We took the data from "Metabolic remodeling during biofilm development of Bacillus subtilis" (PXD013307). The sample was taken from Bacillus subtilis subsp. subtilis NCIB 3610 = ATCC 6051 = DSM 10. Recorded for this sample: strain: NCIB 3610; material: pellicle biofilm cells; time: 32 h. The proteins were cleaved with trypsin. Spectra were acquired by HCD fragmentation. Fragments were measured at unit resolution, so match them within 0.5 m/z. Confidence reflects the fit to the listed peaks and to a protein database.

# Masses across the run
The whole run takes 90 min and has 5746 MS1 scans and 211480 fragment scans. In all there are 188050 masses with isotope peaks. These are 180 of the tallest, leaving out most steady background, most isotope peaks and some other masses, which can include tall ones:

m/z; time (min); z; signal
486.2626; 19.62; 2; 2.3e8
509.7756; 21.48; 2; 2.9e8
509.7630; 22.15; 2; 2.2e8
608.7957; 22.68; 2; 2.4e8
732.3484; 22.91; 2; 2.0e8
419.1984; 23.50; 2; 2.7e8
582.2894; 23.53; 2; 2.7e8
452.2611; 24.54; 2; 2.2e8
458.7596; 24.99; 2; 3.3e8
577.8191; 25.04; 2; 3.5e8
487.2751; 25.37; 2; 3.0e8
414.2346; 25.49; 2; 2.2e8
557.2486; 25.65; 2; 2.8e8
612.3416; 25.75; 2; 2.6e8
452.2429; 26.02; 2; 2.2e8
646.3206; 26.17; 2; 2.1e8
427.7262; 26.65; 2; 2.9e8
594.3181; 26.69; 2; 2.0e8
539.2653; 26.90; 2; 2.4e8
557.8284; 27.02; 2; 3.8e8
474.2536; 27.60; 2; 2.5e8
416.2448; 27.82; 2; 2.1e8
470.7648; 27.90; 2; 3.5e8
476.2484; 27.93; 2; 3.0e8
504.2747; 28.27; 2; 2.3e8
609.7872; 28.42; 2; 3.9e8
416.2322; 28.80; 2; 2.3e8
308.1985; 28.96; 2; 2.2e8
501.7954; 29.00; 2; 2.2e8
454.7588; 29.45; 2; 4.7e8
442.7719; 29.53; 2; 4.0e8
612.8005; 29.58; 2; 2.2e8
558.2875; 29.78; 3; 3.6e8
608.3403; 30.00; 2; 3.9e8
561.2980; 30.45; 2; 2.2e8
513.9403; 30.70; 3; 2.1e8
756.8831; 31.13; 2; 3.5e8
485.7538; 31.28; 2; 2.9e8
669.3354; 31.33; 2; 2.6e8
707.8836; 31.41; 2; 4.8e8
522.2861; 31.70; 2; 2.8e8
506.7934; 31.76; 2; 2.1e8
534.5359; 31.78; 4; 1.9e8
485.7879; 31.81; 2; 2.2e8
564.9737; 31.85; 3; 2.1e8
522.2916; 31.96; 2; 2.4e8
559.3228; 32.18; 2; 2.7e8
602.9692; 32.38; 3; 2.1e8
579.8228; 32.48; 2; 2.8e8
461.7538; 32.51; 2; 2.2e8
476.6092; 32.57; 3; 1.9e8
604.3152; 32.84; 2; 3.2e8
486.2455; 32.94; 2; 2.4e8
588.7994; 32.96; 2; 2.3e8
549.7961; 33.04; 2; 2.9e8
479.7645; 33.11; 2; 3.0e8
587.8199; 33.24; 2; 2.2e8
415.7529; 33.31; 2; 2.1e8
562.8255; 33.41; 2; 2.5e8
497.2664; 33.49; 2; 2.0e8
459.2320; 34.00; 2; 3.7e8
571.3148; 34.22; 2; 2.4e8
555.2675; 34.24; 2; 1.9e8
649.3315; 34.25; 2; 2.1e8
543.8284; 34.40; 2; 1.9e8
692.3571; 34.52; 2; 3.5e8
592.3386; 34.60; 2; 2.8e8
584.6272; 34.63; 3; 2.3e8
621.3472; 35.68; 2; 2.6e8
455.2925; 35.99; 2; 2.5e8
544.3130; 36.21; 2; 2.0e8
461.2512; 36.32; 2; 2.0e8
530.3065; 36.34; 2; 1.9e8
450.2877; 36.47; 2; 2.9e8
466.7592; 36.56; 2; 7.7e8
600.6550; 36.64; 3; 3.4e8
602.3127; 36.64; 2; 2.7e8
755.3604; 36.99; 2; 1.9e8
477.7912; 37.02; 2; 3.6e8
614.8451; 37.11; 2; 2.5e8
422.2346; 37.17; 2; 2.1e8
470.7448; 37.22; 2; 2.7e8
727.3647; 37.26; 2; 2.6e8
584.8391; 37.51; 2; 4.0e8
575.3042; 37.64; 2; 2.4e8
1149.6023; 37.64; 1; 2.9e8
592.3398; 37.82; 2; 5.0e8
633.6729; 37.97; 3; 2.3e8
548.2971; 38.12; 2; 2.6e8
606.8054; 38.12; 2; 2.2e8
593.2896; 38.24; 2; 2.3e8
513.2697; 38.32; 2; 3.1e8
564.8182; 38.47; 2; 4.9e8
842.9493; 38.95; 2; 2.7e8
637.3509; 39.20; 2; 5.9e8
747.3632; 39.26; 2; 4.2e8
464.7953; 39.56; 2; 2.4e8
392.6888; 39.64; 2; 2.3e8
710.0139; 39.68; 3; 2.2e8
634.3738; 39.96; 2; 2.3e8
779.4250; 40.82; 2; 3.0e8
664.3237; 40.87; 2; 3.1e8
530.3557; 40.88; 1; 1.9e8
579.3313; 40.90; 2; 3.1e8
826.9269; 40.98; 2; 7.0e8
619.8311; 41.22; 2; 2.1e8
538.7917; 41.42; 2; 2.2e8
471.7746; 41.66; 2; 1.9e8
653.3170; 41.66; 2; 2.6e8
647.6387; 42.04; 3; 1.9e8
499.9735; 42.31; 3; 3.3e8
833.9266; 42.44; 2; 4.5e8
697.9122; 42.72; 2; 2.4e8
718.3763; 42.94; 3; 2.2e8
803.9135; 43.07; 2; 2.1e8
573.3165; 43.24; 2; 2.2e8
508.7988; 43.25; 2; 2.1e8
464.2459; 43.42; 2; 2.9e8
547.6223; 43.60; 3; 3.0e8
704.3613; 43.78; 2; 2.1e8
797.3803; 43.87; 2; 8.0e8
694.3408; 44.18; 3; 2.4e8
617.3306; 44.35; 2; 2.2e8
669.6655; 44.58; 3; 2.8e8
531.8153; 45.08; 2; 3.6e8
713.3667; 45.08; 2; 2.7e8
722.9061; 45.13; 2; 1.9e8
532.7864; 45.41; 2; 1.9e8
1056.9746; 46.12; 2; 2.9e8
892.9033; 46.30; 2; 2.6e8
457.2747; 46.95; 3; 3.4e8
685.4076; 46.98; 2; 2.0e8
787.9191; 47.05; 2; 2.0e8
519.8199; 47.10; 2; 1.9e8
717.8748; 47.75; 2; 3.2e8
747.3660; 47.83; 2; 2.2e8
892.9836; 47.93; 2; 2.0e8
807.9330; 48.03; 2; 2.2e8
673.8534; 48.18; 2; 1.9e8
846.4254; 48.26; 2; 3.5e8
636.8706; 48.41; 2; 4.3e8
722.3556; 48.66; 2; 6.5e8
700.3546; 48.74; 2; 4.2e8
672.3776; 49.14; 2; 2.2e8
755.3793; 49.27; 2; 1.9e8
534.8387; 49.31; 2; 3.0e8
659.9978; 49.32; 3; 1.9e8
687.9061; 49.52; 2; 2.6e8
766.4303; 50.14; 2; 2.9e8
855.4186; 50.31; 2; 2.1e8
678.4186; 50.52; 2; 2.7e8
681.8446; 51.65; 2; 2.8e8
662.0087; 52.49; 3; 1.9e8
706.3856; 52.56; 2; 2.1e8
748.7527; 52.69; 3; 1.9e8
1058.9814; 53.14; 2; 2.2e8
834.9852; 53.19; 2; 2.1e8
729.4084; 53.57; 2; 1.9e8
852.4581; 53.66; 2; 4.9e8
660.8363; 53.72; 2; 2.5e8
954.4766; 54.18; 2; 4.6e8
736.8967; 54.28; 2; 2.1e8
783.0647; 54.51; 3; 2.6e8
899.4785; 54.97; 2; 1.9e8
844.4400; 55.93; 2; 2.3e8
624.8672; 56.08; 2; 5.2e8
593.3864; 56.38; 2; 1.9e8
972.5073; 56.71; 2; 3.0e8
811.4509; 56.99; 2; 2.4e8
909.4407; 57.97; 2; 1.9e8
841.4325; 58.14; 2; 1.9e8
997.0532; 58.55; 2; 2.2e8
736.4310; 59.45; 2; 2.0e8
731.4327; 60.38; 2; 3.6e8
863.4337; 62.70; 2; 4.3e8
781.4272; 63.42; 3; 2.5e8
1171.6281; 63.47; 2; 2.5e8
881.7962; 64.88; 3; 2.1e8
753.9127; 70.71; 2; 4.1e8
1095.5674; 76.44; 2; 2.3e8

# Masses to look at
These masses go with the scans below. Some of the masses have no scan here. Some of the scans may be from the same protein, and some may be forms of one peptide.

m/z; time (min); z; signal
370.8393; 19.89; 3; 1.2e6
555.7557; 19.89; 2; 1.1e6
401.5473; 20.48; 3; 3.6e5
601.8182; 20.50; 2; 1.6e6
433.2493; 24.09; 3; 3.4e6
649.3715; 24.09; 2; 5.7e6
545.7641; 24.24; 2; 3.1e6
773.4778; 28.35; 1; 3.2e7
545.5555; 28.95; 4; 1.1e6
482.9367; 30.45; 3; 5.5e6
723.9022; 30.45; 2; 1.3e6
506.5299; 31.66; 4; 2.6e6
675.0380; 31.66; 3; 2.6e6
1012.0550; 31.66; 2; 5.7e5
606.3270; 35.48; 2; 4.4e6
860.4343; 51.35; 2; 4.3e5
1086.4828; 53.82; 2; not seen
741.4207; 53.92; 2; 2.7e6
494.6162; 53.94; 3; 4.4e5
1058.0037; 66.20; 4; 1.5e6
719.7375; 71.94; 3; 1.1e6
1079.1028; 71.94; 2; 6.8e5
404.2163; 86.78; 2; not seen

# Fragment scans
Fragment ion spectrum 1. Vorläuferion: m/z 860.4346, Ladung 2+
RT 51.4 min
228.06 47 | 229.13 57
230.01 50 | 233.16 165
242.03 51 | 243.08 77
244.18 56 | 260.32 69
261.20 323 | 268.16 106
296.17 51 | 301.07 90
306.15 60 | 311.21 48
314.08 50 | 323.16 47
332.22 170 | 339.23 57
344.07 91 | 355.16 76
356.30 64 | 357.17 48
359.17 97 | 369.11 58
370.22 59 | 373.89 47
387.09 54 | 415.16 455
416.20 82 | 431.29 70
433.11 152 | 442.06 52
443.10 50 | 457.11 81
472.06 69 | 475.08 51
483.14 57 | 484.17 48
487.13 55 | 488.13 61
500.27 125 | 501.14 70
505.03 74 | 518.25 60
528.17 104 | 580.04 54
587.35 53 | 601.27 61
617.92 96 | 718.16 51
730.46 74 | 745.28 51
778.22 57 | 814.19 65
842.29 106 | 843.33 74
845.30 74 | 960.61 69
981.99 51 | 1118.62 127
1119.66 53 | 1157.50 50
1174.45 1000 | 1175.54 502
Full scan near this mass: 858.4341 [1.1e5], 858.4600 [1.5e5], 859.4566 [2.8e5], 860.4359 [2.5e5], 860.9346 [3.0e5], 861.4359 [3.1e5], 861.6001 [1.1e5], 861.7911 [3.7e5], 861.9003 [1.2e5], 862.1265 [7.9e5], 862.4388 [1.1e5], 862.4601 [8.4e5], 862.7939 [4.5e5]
What each peak is:
ion	m/z
y2	306.15
y10	1174.45
y13++	730.46
b2	261.20
b3	332.22
b4	433.11
y10-NH3	1157.50
b2-H2O	243.08
b3-H2O	314.08
b4-H2O	415.16
b5-H2O	528.17
a2	233.16
a5	518.25
b4-H2O isotope	416.20
y10 isotope	1175.54
Proposed sequence: M[Oxidation]LATIPGLENVQMMR
Reliability: 0.90
Protein: tRNA uridine 5-carboxymethylaminomethyl modification enzyme MnmG (mnmG, P25812)

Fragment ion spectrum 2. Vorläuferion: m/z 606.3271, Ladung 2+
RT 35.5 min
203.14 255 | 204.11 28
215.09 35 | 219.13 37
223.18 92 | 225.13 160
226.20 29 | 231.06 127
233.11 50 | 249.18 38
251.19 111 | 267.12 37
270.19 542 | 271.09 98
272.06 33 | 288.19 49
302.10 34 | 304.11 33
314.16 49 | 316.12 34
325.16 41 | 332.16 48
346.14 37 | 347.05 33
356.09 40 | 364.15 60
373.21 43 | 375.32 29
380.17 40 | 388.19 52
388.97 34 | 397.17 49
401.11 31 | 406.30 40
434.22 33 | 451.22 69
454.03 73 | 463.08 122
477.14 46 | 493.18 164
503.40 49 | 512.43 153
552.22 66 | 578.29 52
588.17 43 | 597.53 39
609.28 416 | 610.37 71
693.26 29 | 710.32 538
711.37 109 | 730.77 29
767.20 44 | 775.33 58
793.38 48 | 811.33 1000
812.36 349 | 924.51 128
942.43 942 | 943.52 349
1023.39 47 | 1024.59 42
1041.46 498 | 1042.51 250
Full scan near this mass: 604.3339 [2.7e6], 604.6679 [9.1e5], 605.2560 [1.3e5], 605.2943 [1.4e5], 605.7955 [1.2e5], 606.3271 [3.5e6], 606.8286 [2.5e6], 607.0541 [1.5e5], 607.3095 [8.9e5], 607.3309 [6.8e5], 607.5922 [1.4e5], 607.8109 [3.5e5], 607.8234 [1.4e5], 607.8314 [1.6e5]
What each peak is:
ion	m/z
y2	288.19
y3	451.22
y4	552.22
y5	609.28
y6	710.32
y7	811.33
y8	942.43
y9	1041.46
b4	401.11
y3-NH3	434.22
y6-NH3	693.26
y7-H2O	793.38
y9-H2O	1023.39
y9-H2O++	512.43
a4	373.21
b3 or y2-H2O	270.19
b9 or y8-H2O	924.51
y5 isotope	610.37
y6 isotope	711.37
y7 isotope	812.36
y8 isotope	943.52
y9 isotope	1042.51
Proposed sequence: AVVMTTGTYLR
Reliability: 0.99
Protein: tRNA uridine 5-carboxymethylaminomethyl modification enzyme MnmG (mnmG, P25812)

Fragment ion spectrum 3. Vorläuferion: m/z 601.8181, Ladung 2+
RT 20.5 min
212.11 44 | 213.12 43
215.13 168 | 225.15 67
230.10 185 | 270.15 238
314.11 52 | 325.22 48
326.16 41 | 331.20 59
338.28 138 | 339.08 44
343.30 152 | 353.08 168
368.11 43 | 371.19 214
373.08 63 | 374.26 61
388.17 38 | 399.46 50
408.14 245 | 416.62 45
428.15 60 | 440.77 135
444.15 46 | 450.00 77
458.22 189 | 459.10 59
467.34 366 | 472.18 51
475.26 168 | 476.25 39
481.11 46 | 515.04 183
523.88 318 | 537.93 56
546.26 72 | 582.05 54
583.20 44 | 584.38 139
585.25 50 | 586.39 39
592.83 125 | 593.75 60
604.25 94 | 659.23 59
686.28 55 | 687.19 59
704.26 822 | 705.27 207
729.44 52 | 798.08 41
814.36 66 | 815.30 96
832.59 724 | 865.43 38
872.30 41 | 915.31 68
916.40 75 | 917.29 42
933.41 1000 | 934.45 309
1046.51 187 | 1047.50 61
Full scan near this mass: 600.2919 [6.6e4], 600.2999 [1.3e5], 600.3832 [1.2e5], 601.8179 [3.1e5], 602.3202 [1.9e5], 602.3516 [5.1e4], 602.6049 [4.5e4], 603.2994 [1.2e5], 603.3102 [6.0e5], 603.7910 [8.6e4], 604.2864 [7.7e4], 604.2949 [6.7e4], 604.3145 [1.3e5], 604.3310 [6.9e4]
What each peak is:
ion	m/z
y2	338.28
y3	475.26
y4	546.26
y6	704.26
y7	832.59
y8	933.41
y8++	467.34
y9	1046.51
y9++	523.88
b3	270.15
b4	371.19
b9	865.43
y6-H2O	686.28
y7-H2O	814.36
y7-NH3	815.30
y8-NH3	916.40
a4	343.30
b4-H2O or y6++	353.08
y3-NH3 or y8-H2O++	458.22
prec-H2O++	592.83
y3 isotope	476.25
y6 isotope	705.27
y8-NH3 isotope	917.29
y8 isotope	934.45
y9 isotope	1047.50
Proposed sequence: GVITQTGAHYR
Reliability: 0.99
Protein: tRNA uridine 5-carboxymethylaminomethyl modification enzyme MnmG (mnmG, P25812)

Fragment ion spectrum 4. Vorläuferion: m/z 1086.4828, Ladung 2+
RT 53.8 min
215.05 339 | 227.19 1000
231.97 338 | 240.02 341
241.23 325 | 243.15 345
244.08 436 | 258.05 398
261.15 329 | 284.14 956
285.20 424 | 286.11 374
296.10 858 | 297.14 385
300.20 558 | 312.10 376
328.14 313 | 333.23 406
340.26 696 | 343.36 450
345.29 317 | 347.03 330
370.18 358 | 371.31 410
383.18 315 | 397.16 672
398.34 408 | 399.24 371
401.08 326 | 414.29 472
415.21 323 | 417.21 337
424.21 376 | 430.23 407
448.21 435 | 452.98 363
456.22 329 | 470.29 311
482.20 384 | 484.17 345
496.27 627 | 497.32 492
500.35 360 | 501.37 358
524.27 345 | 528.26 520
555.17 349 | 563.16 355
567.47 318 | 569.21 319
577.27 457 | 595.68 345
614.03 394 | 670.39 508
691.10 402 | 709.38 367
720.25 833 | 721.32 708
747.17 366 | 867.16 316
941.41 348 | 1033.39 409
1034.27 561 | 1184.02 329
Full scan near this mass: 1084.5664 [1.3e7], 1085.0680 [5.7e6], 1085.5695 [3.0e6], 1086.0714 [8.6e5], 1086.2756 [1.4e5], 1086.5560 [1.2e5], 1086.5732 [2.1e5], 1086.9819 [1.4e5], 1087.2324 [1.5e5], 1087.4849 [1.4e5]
What each peak is: no ion series assigned
Proposed sequence: unidentified

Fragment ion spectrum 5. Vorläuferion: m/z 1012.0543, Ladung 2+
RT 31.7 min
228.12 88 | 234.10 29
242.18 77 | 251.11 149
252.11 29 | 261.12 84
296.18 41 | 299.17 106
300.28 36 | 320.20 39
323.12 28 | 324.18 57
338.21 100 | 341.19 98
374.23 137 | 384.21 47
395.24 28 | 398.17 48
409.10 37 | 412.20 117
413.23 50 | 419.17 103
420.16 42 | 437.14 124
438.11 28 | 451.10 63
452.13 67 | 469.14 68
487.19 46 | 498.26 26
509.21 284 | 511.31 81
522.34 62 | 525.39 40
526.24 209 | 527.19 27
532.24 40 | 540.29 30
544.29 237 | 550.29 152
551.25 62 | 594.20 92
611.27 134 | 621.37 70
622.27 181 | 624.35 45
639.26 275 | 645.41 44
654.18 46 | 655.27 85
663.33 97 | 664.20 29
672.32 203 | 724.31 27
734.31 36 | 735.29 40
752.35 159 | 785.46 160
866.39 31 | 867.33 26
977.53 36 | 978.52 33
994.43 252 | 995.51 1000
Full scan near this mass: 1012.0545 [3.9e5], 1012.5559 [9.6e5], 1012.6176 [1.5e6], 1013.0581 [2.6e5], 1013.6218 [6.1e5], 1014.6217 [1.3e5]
What each peak is:
ion	m/z
y3	451.10
b2	251.11
b3	338.21
b4	437.14
b5	550.29
b6	663.33
b3-H2O	320.20
b4-H2O	419.17
b5-H2O	532.24
b6-H2O	645.41
a5	522.34
b4 isotope	438.11
b5 isotope	551.25
b6 isotope	664.20
Proposed sequence: LHSVIIKPSPENQEYIR
Reliability: 0.90
Protein: tRNA uridine 5-carboxymethylaminomethyl modification enzyme MnmG (mnmG, P25812)

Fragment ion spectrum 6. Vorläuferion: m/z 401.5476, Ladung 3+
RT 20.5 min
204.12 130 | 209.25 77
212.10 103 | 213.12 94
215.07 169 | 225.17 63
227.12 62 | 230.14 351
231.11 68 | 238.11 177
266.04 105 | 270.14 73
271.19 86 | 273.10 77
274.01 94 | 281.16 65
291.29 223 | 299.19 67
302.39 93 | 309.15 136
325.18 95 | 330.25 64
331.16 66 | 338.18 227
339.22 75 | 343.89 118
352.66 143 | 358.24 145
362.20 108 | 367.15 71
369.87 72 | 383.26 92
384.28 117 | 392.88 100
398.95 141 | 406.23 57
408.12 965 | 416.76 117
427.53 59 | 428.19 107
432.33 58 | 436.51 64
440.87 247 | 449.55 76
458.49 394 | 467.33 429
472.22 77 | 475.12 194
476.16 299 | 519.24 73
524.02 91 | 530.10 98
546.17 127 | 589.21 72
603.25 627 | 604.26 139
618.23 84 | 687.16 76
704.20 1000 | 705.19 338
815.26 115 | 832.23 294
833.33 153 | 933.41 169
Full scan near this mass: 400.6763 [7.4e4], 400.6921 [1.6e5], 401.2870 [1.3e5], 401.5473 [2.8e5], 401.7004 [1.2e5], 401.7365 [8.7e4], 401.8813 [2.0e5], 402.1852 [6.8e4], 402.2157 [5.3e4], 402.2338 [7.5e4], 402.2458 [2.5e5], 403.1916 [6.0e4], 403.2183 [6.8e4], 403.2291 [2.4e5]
Same neutral mass as scan 3, in a different charge state and at about the same time. The peaks in common include that scan's y2, y3, y4, y6, y7, y8, y8++ and y9++.
What each peak is:
ion	m/z
y2	338.18
y3	475.12
y3++	238.11
y4	546.17
y5	603.25
y5++	302.39
y6	704.20
y6++	352.66
y7	832.23
y7++	416.76
y8	933.41
y8++	467.33
y9++	524.02
b3	270.14
y7-NH3	815.26
y5 isotope	604.26
y6 isotope	705.19
y7 isotope	833.33
Proposed sequence: GVITQTGAHYR
Reliability: 0.99
Protein: tRNA uridine 5-carboxymethylaminomethyl modification enzyme MnmG (mnmG, P25812)

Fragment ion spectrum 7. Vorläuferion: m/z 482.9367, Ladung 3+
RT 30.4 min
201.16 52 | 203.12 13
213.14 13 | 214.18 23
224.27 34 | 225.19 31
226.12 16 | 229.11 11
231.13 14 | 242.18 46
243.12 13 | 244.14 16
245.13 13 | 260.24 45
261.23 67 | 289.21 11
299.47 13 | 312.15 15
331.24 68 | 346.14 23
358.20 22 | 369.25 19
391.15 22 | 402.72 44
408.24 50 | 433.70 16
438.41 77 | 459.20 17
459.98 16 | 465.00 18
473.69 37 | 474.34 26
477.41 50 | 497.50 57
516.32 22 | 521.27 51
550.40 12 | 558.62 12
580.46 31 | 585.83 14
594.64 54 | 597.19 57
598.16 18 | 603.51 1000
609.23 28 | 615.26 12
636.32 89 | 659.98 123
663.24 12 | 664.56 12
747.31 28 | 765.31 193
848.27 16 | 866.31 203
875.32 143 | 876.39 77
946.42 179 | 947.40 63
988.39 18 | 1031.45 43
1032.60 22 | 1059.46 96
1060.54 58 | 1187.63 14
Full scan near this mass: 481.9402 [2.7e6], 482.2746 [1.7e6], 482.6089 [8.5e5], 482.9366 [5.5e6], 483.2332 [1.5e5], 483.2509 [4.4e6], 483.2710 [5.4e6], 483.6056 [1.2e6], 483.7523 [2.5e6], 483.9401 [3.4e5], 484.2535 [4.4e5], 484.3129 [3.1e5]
What each peak is:
ion	m/z
y2	260.24
y3	331.24
y5	609.23
y8++	497.50
y10++	603.51
y10+++	402.72
y11++	659.98
a2	214.18
Proposed sequence: KIPDRIDYDAIK
Reliability: 0.98
Protein: tRNA uridine 5-carboxymethylaminomethyl modification enzyme MnmG (mnmG, P25812)

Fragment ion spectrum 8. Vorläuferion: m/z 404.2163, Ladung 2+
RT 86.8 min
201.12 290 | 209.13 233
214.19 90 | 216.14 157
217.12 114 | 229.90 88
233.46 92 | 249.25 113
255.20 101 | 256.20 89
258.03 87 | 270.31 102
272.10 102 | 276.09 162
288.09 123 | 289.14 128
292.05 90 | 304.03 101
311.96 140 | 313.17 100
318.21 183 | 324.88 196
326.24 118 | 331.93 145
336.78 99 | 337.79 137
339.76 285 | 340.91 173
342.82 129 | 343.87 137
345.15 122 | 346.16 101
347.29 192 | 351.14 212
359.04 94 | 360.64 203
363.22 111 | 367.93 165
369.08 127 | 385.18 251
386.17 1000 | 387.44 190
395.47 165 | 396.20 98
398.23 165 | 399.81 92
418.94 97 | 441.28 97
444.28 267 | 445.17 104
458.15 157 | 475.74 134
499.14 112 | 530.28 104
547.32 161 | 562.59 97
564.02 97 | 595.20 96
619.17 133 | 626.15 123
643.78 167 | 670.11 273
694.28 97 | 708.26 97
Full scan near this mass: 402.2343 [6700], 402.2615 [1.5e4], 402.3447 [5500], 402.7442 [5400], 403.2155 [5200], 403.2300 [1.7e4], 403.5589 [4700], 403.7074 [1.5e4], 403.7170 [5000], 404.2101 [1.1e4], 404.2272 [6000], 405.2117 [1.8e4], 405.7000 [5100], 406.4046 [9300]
What each peak is: no ion series assigned
Proposed sequence: no reliable match

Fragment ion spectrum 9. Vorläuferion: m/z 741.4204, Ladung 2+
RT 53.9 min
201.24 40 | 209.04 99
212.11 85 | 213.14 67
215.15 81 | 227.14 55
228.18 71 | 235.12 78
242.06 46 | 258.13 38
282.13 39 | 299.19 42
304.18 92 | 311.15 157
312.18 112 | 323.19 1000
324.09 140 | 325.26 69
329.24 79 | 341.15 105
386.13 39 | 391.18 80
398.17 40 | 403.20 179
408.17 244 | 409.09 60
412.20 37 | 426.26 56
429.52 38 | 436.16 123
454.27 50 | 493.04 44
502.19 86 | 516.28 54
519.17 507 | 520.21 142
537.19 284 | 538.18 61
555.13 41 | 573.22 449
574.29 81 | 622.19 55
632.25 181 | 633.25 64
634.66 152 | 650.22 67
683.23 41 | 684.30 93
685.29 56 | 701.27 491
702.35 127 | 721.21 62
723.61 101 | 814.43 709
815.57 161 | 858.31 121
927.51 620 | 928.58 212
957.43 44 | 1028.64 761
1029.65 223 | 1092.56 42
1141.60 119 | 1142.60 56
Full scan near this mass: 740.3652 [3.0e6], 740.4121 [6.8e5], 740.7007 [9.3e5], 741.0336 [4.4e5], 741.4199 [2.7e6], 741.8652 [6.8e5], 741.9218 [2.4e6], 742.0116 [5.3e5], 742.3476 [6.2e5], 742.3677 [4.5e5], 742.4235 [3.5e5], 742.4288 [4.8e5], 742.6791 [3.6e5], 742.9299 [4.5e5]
What each peak is:
ion	m/z
y2	304.18
y3	403.20
y4	516.28
y5	573.22
y6	701.27
y7	814.43
y7++	408.17
y8	927.51
y9	1028.64
y10	1141.60
b2	227.14
b3	341.15
b4	454.27
y3-NH3	386.13
y6-H2O	683.23
y6-NH3	684.30
b2-H2O	209.04
b3-H2O	323.19
b4-H2O	436.16
b5-H2O	537.19
b6-H2O	650.22
a4	426.26
y5 isotope	574.29
y6 isotope	702.35
y7 isotope	815.57
y8 isotope	928.58
y9 isotope	1029.65
y10 isotope	1142.60
Proposed sequence: EPNLTLLQGIVER
Reliability: 0.99
Protein: tRNA uridine 5-carboxymethylaminomethyl modification enzyme MnmG (mnmG, P25812)

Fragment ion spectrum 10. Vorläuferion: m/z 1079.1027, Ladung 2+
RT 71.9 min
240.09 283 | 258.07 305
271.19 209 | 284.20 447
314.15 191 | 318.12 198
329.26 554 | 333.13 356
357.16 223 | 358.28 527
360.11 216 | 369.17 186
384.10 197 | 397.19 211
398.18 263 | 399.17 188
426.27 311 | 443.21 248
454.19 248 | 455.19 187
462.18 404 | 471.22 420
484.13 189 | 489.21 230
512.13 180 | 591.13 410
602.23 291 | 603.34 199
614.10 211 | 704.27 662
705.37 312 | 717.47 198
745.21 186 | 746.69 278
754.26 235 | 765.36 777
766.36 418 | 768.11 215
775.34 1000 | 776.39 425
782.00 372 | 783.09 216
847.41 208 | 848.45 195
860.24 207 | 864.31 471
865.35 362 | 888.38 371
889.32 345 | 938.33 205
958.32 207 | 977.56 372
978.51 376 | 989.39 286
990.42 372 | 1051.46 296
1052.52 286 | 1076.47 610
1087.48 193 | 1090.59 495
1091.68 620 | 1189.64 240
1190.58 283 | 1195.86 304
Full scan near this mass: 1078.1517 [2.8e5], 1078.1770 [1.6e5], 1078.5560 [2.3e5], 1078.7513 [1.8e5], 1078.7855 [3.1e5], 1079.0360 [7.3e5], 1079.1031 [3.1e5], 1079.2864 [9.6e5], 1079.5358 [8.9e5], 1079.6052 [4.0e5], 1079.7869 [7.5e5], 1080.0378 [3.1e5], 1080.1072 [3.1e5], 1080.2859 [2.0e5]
What each peak is:
ion	m/z
y3	360.11
y4	489.21
y5	602.23
y6	765.36
y7	864.31
y8	977.56
y9	1090.59
b3	258.07
b4	357.16
b5	471.22
b8	754.26
y7-NH3	847.41
b3-H2O	240.09
b5-NH3	454.19
a5	443.21
y6 isotope	766.36
Proposed sequence: ISGVNPADISILLVYLEQGR
Reliability: 0.99
Protein: tRNA uridine 5-carboxymethylaminomethyl modification enzyme MnmG (mnmG, P25812)

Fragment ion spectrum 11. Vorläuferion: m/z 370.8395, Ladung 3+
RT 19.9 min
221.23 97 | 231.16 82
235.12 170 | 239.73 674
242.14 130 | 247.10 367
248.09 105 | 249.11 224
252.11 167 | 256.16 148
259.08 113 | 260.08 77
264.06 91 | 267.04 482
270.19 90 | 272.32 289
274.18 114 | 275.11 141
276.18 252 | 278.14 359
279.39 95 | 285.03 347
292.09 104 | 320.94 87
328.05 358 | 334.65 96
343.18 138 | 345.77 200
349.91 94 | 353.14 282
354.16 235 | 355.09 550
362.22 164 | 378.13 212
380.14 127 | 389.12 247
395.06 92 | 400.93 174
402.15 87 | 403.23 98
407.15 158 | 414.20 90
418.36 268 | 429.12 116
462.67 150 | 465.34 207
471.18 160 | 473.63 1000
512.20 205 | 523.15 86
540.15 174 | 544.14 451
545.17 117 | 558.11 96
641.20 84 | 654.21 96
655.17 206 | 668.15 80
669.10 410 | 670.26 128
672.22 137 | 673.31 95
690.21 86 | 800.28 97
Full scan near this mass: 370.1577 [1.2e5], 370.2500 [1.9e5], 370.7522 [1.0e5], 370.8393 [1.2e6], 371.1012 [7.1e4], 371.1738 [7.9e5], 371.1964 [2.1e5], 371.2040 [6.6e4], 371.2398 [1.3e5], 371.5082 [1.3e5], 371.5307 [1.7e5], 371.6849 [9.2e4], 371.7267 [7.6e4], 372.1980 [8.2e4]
What each peak is:
ion	m/z
y2	278.14
y3	407.15
y4	544.14
y5	672.22
y6++	418.36
b2	276.18
y4 isotope	545.17
Proposed sequence: FQYQHEMK
Reliability: 0.98
Protein: tRNA uridine 5-carboxymethylaminomethyl modification enzyme MnmG (mnmG, P25812)

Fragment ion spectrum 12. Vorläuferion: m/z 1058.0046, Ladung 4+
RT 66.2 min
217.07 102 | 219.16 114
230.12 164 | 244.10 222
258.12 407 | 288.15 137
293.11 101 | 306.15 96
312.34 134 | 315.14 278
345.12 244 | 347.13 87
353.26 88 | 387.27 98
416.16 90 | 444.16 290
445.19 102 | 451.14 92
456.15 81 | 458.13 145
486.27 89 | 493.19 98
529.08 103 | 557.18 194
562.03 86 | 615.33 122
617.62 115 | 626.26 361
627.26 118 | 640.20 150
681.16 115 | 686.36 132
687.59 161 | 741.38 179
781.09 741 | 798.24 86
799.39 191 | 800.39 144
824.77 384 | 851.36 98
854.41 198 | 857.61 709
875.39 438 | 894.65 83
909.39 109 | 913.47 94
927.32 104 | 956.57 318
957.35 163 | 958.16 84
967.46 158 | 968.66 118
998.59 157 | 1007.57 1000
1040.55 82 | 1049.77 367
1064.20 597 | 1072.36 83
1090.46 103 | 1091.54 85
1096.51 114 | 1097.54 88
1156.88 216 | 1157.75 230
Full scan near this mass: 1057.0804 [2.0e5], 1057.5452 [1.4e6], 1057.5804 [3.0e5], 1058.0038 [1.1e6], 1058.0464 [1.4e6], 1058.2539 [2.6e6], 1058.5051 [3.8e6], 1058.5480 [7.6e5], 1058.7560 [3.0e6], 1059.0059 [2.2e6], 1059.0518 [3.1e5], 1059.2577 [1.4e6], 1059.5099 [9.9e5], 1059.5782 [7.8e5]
What each peak is:
ion	m/z
y5	626.26
y6	741.38
y7	854.41
y8	967.46
y9	1096.51
y13++	781.09
y15++	875.39
y16++	956.57
y19++	1156.88
b2	219.16
b3	306.15
b7	798.24
b8	927.32
b9	1090.46
b3-H2O	288.15
b4-H2O	451.14
b6-H2O	681.16
b8-H2O	909.39
b9-H2O	1072.36
y20+++ or y14++	824.77
y5 isotope	627.26
b9 isotope	1091.54
y9 isotope	1097.54
Proposed sequence: AFSYETVEYITDQLPC[Carbamidomethyl]WLTYTSPETHEIIDSNLHR
Reliability: 0.99
Protein: tRNA uridine 5-carboxymethylaminomethyl modification enzyme MnmG (mnmG, P25812)

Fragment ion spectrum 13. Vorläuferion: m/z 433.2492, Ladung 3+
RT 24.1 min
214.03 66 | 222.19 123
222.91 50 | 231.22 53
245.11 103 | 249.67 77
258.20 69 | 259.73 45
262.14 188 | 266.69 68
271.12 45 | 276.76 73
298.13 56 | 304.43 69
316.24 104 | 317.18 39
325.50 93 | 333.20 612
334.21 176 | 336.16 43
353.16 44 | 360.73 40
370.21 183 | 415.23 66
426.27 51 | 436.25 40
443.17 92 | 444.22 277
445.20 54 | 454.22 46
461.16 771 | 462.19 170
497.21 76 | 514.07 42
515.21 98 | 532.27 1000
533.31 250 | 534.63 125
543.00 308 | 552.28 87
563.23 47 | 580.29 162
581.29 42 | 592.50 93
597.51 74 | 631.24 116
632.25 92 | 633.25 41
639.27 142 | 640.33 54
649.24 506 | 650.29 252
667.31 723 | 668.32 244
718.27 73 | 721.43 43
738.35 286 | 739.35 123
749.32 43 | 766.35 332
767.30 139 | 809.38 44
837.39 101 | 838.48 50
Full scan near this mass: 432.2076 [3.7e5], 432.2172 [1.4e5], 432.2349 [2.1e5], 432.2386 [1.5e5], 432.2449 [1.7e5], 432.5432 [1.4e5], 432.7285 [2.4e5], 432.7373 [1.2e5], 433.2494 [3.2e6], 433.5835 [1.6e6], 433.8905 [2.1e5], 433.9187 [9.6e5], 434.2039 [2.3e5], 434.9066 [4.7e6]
What each peak is:
ion	m/z
y2	262.14
y3	333.20
y4	461.16
y5	532.27
y6	631.24
y6++	316.24
y7	718.27
y10++	543.00
y11++	592.50
b2	214.03
b3	370.21
b5	580.29
b6	667.31
b7	766.35
b8	837.39
y2-NH3	245.11
y4-H2O	443.17
y5-NH3	515.21
b3-NH3	353.16
b5-NH3	563.23
a5	552.28
y4 isotope	462.19
y5 isotope	533.31
b5 isotope	581.29
b6 isotope	668.32
b7 isotope	767.30
b8 isotope	838.48
Proposed sequence: NVRPLSVAQASR
Reliability: 0.99
Protein: tRNA uridine 5-carboxymethylaminomethyl modification enzyme MnmG (mnmG, P25812)

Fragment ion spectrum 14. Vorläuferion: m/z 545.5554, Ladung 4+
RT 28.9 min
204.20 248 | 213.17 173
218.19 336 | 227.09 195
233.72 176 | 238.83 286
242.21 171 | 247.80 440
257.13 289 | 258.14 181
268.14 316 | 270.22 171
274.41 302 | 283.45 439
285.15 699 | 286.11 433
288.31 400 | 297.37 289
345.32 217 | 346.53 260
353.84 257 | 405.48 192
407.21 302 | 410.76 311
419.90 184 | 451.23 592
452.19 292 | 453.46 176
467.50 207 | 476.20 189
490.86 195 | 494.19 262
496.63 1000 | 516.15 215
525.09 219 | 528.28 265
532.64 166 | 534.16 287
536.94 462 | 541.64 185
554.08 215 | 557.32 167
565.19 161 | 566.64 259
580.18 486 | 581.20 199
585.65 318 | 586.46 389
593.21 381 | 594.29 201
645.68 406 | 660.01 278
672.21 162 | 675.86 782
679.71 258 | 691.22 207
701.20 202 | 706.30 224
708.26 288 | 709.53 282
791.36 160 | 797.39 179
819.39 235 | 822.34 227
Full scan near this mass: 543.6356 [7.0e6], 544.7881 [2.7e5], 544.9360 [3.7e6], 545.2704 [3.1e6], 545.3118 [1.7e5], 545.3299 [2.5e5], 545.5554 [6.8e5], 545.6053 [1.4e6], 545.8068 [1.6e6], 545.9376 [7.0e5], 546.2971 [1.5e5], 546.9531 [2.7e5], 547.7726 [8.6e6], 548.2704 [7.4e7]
Against scan 5, this peptide measures about 156.10 Da heavier. Recurring here: that scan's y3. Shifted by that mass: that scan's b2 to 407.21 (b3 here), b3 to 494.19 (b4 here), b4 to 593.21 (b5 here), b5 to 706.30 (b6 here), b6 to 819.39 (b7 here).
What each peak is:
ion	m/z
y2	288.31
y3	451.23
y4	580.18
y5	708.26
y6	822.34
b3	407.21
b3++	204.20
b4	494.19
b4++	247.80
b5	593.21
b5++	297.37
b6	706.30
b6++	353.84
b7	819.39
y5-NH3	691.22
a2	242.21
b2 or y2-H2O	270.22
b4-H2O or y7++	476.20
y4 isotope	581.20
Proposed sequence: RLHSVIIKPSPENQEYIR
Reliability: 0.99
Protein: tRNA uridine 5-carboxymethylaminomethyl modification enzyme MnmG (mnmG, P25812)

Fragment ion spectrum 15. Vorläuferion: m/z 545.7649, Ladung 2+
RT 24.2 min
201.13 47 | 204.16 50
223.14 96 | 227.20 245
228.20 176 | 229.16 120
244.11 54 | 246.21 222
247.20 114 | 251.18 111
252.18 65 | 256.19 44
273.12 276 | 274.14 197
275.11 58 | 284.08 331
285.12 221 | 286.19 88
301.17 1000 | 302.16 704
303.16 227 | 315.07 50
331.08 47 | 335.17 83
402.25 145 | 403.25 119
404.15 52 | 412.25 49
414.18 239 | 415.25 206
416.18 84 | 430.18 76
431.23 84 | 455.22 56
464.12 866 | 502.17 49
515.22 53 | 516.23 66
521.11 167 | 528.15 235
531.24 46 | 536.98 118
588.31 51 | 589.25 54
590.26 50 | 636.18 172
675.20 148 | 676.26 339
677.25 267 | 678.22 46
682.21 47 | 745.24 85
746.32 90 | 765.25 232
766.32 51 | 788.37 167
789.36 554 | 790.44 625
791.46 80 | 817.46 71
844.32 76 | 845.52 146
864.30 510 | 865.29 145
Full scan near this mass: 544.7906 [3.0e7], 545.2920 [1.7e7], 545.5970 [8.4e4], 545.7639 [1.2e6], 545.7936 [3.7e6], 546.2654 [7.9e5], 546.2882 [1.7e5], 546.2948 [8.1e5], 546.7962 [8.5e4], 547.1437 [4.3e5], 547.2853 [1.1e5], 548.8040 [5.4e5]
What each peak is:
ion	m/z
y2	335.17
y3	464.12
y4	521.11
y5	636.18
y6	765.25
y7	864.30
b2	227.20
b4	455.22
prec-H2O++	536.98
y6 isotope	766.32
y7 isotope	865.29
Proposed sequence: LIVEDGEC[Carbamidomethyl]R
Reliability: 0.99
Protein: tRNA uridine 5-carboxymethylaminomethyl modification enzyme MnmG (mnmG, P25812)

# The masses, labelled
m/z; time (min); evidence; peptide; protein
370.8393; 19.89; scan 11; FQYQHEMK; mnmG
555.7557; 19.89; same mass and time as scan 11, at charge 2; FQYQHEMK; mnmG
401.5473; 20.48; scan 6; GVITQTGAHYR; mnmG
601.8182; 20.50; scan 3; GVITQTGAHYR; mnmG
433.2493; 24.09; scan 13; NVRPLSVAQASR; mnmG
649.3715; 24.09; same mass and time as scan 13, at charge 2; NVRPLSVAQASR; mnmG
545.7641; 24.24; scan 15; LIVEDGEC[Carbamidomethyl]R; mnmG
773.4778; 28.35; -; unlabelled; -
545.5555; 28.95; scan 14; RLHSVIIKPSPENQEYIR; mnmG
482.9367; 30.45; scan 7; KIPDRIDYDAIK; mnmG
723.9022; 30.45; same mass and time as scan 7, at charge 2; KIPDRIDYDAIK; mnmG
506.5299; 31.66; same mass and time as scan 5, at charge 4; LHSVIIKPSPENQEYIR; mnmG
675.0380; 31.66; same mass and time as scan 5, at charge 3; LHSVIIKPSPENQEYIR; mnmG
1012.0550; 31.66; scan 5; LHSVIIKPSPENQEYIR; mnmG
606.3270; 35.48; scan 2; AVVMTTGTYLR; mnmG
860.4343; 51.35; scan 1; M[Oxidation]LATIPGLENVQMMR; mnmG
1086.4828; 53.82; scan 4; unlabelled; -
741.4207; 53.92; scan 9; EPNLTLLQGIVER; mnmG
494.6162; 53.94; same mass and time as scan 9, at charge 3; EPNLTLLQGIVER; mnmG
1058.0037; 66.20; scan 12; AFSYETVEYITDQLPC[Carbamidomethyl]WLTYTSPETHEIIDSNLHR; mnmG
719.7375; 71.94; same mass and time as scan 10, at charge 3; ISGVNPADISILLVYLEQGR; mnmG
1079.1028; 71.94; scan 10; ISGVNPADISILLVYLEQGR; mnmG
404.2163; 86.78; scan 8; unlabelled; -

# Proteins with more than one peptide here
- Scans 1, 2, 3, 5, 6, 7, 9, 10, 11, 12, 13, 14 and 15: 12 peptides of tRNA uridine 5-carboxymethylaminomethyl modification enzyme MnmG (mnmG, P25812). These scans cover residues 103-110, 116-148, 151-161, 227-261, 324-338, 479-496, 568-579 and 591-622 of its 628 residues.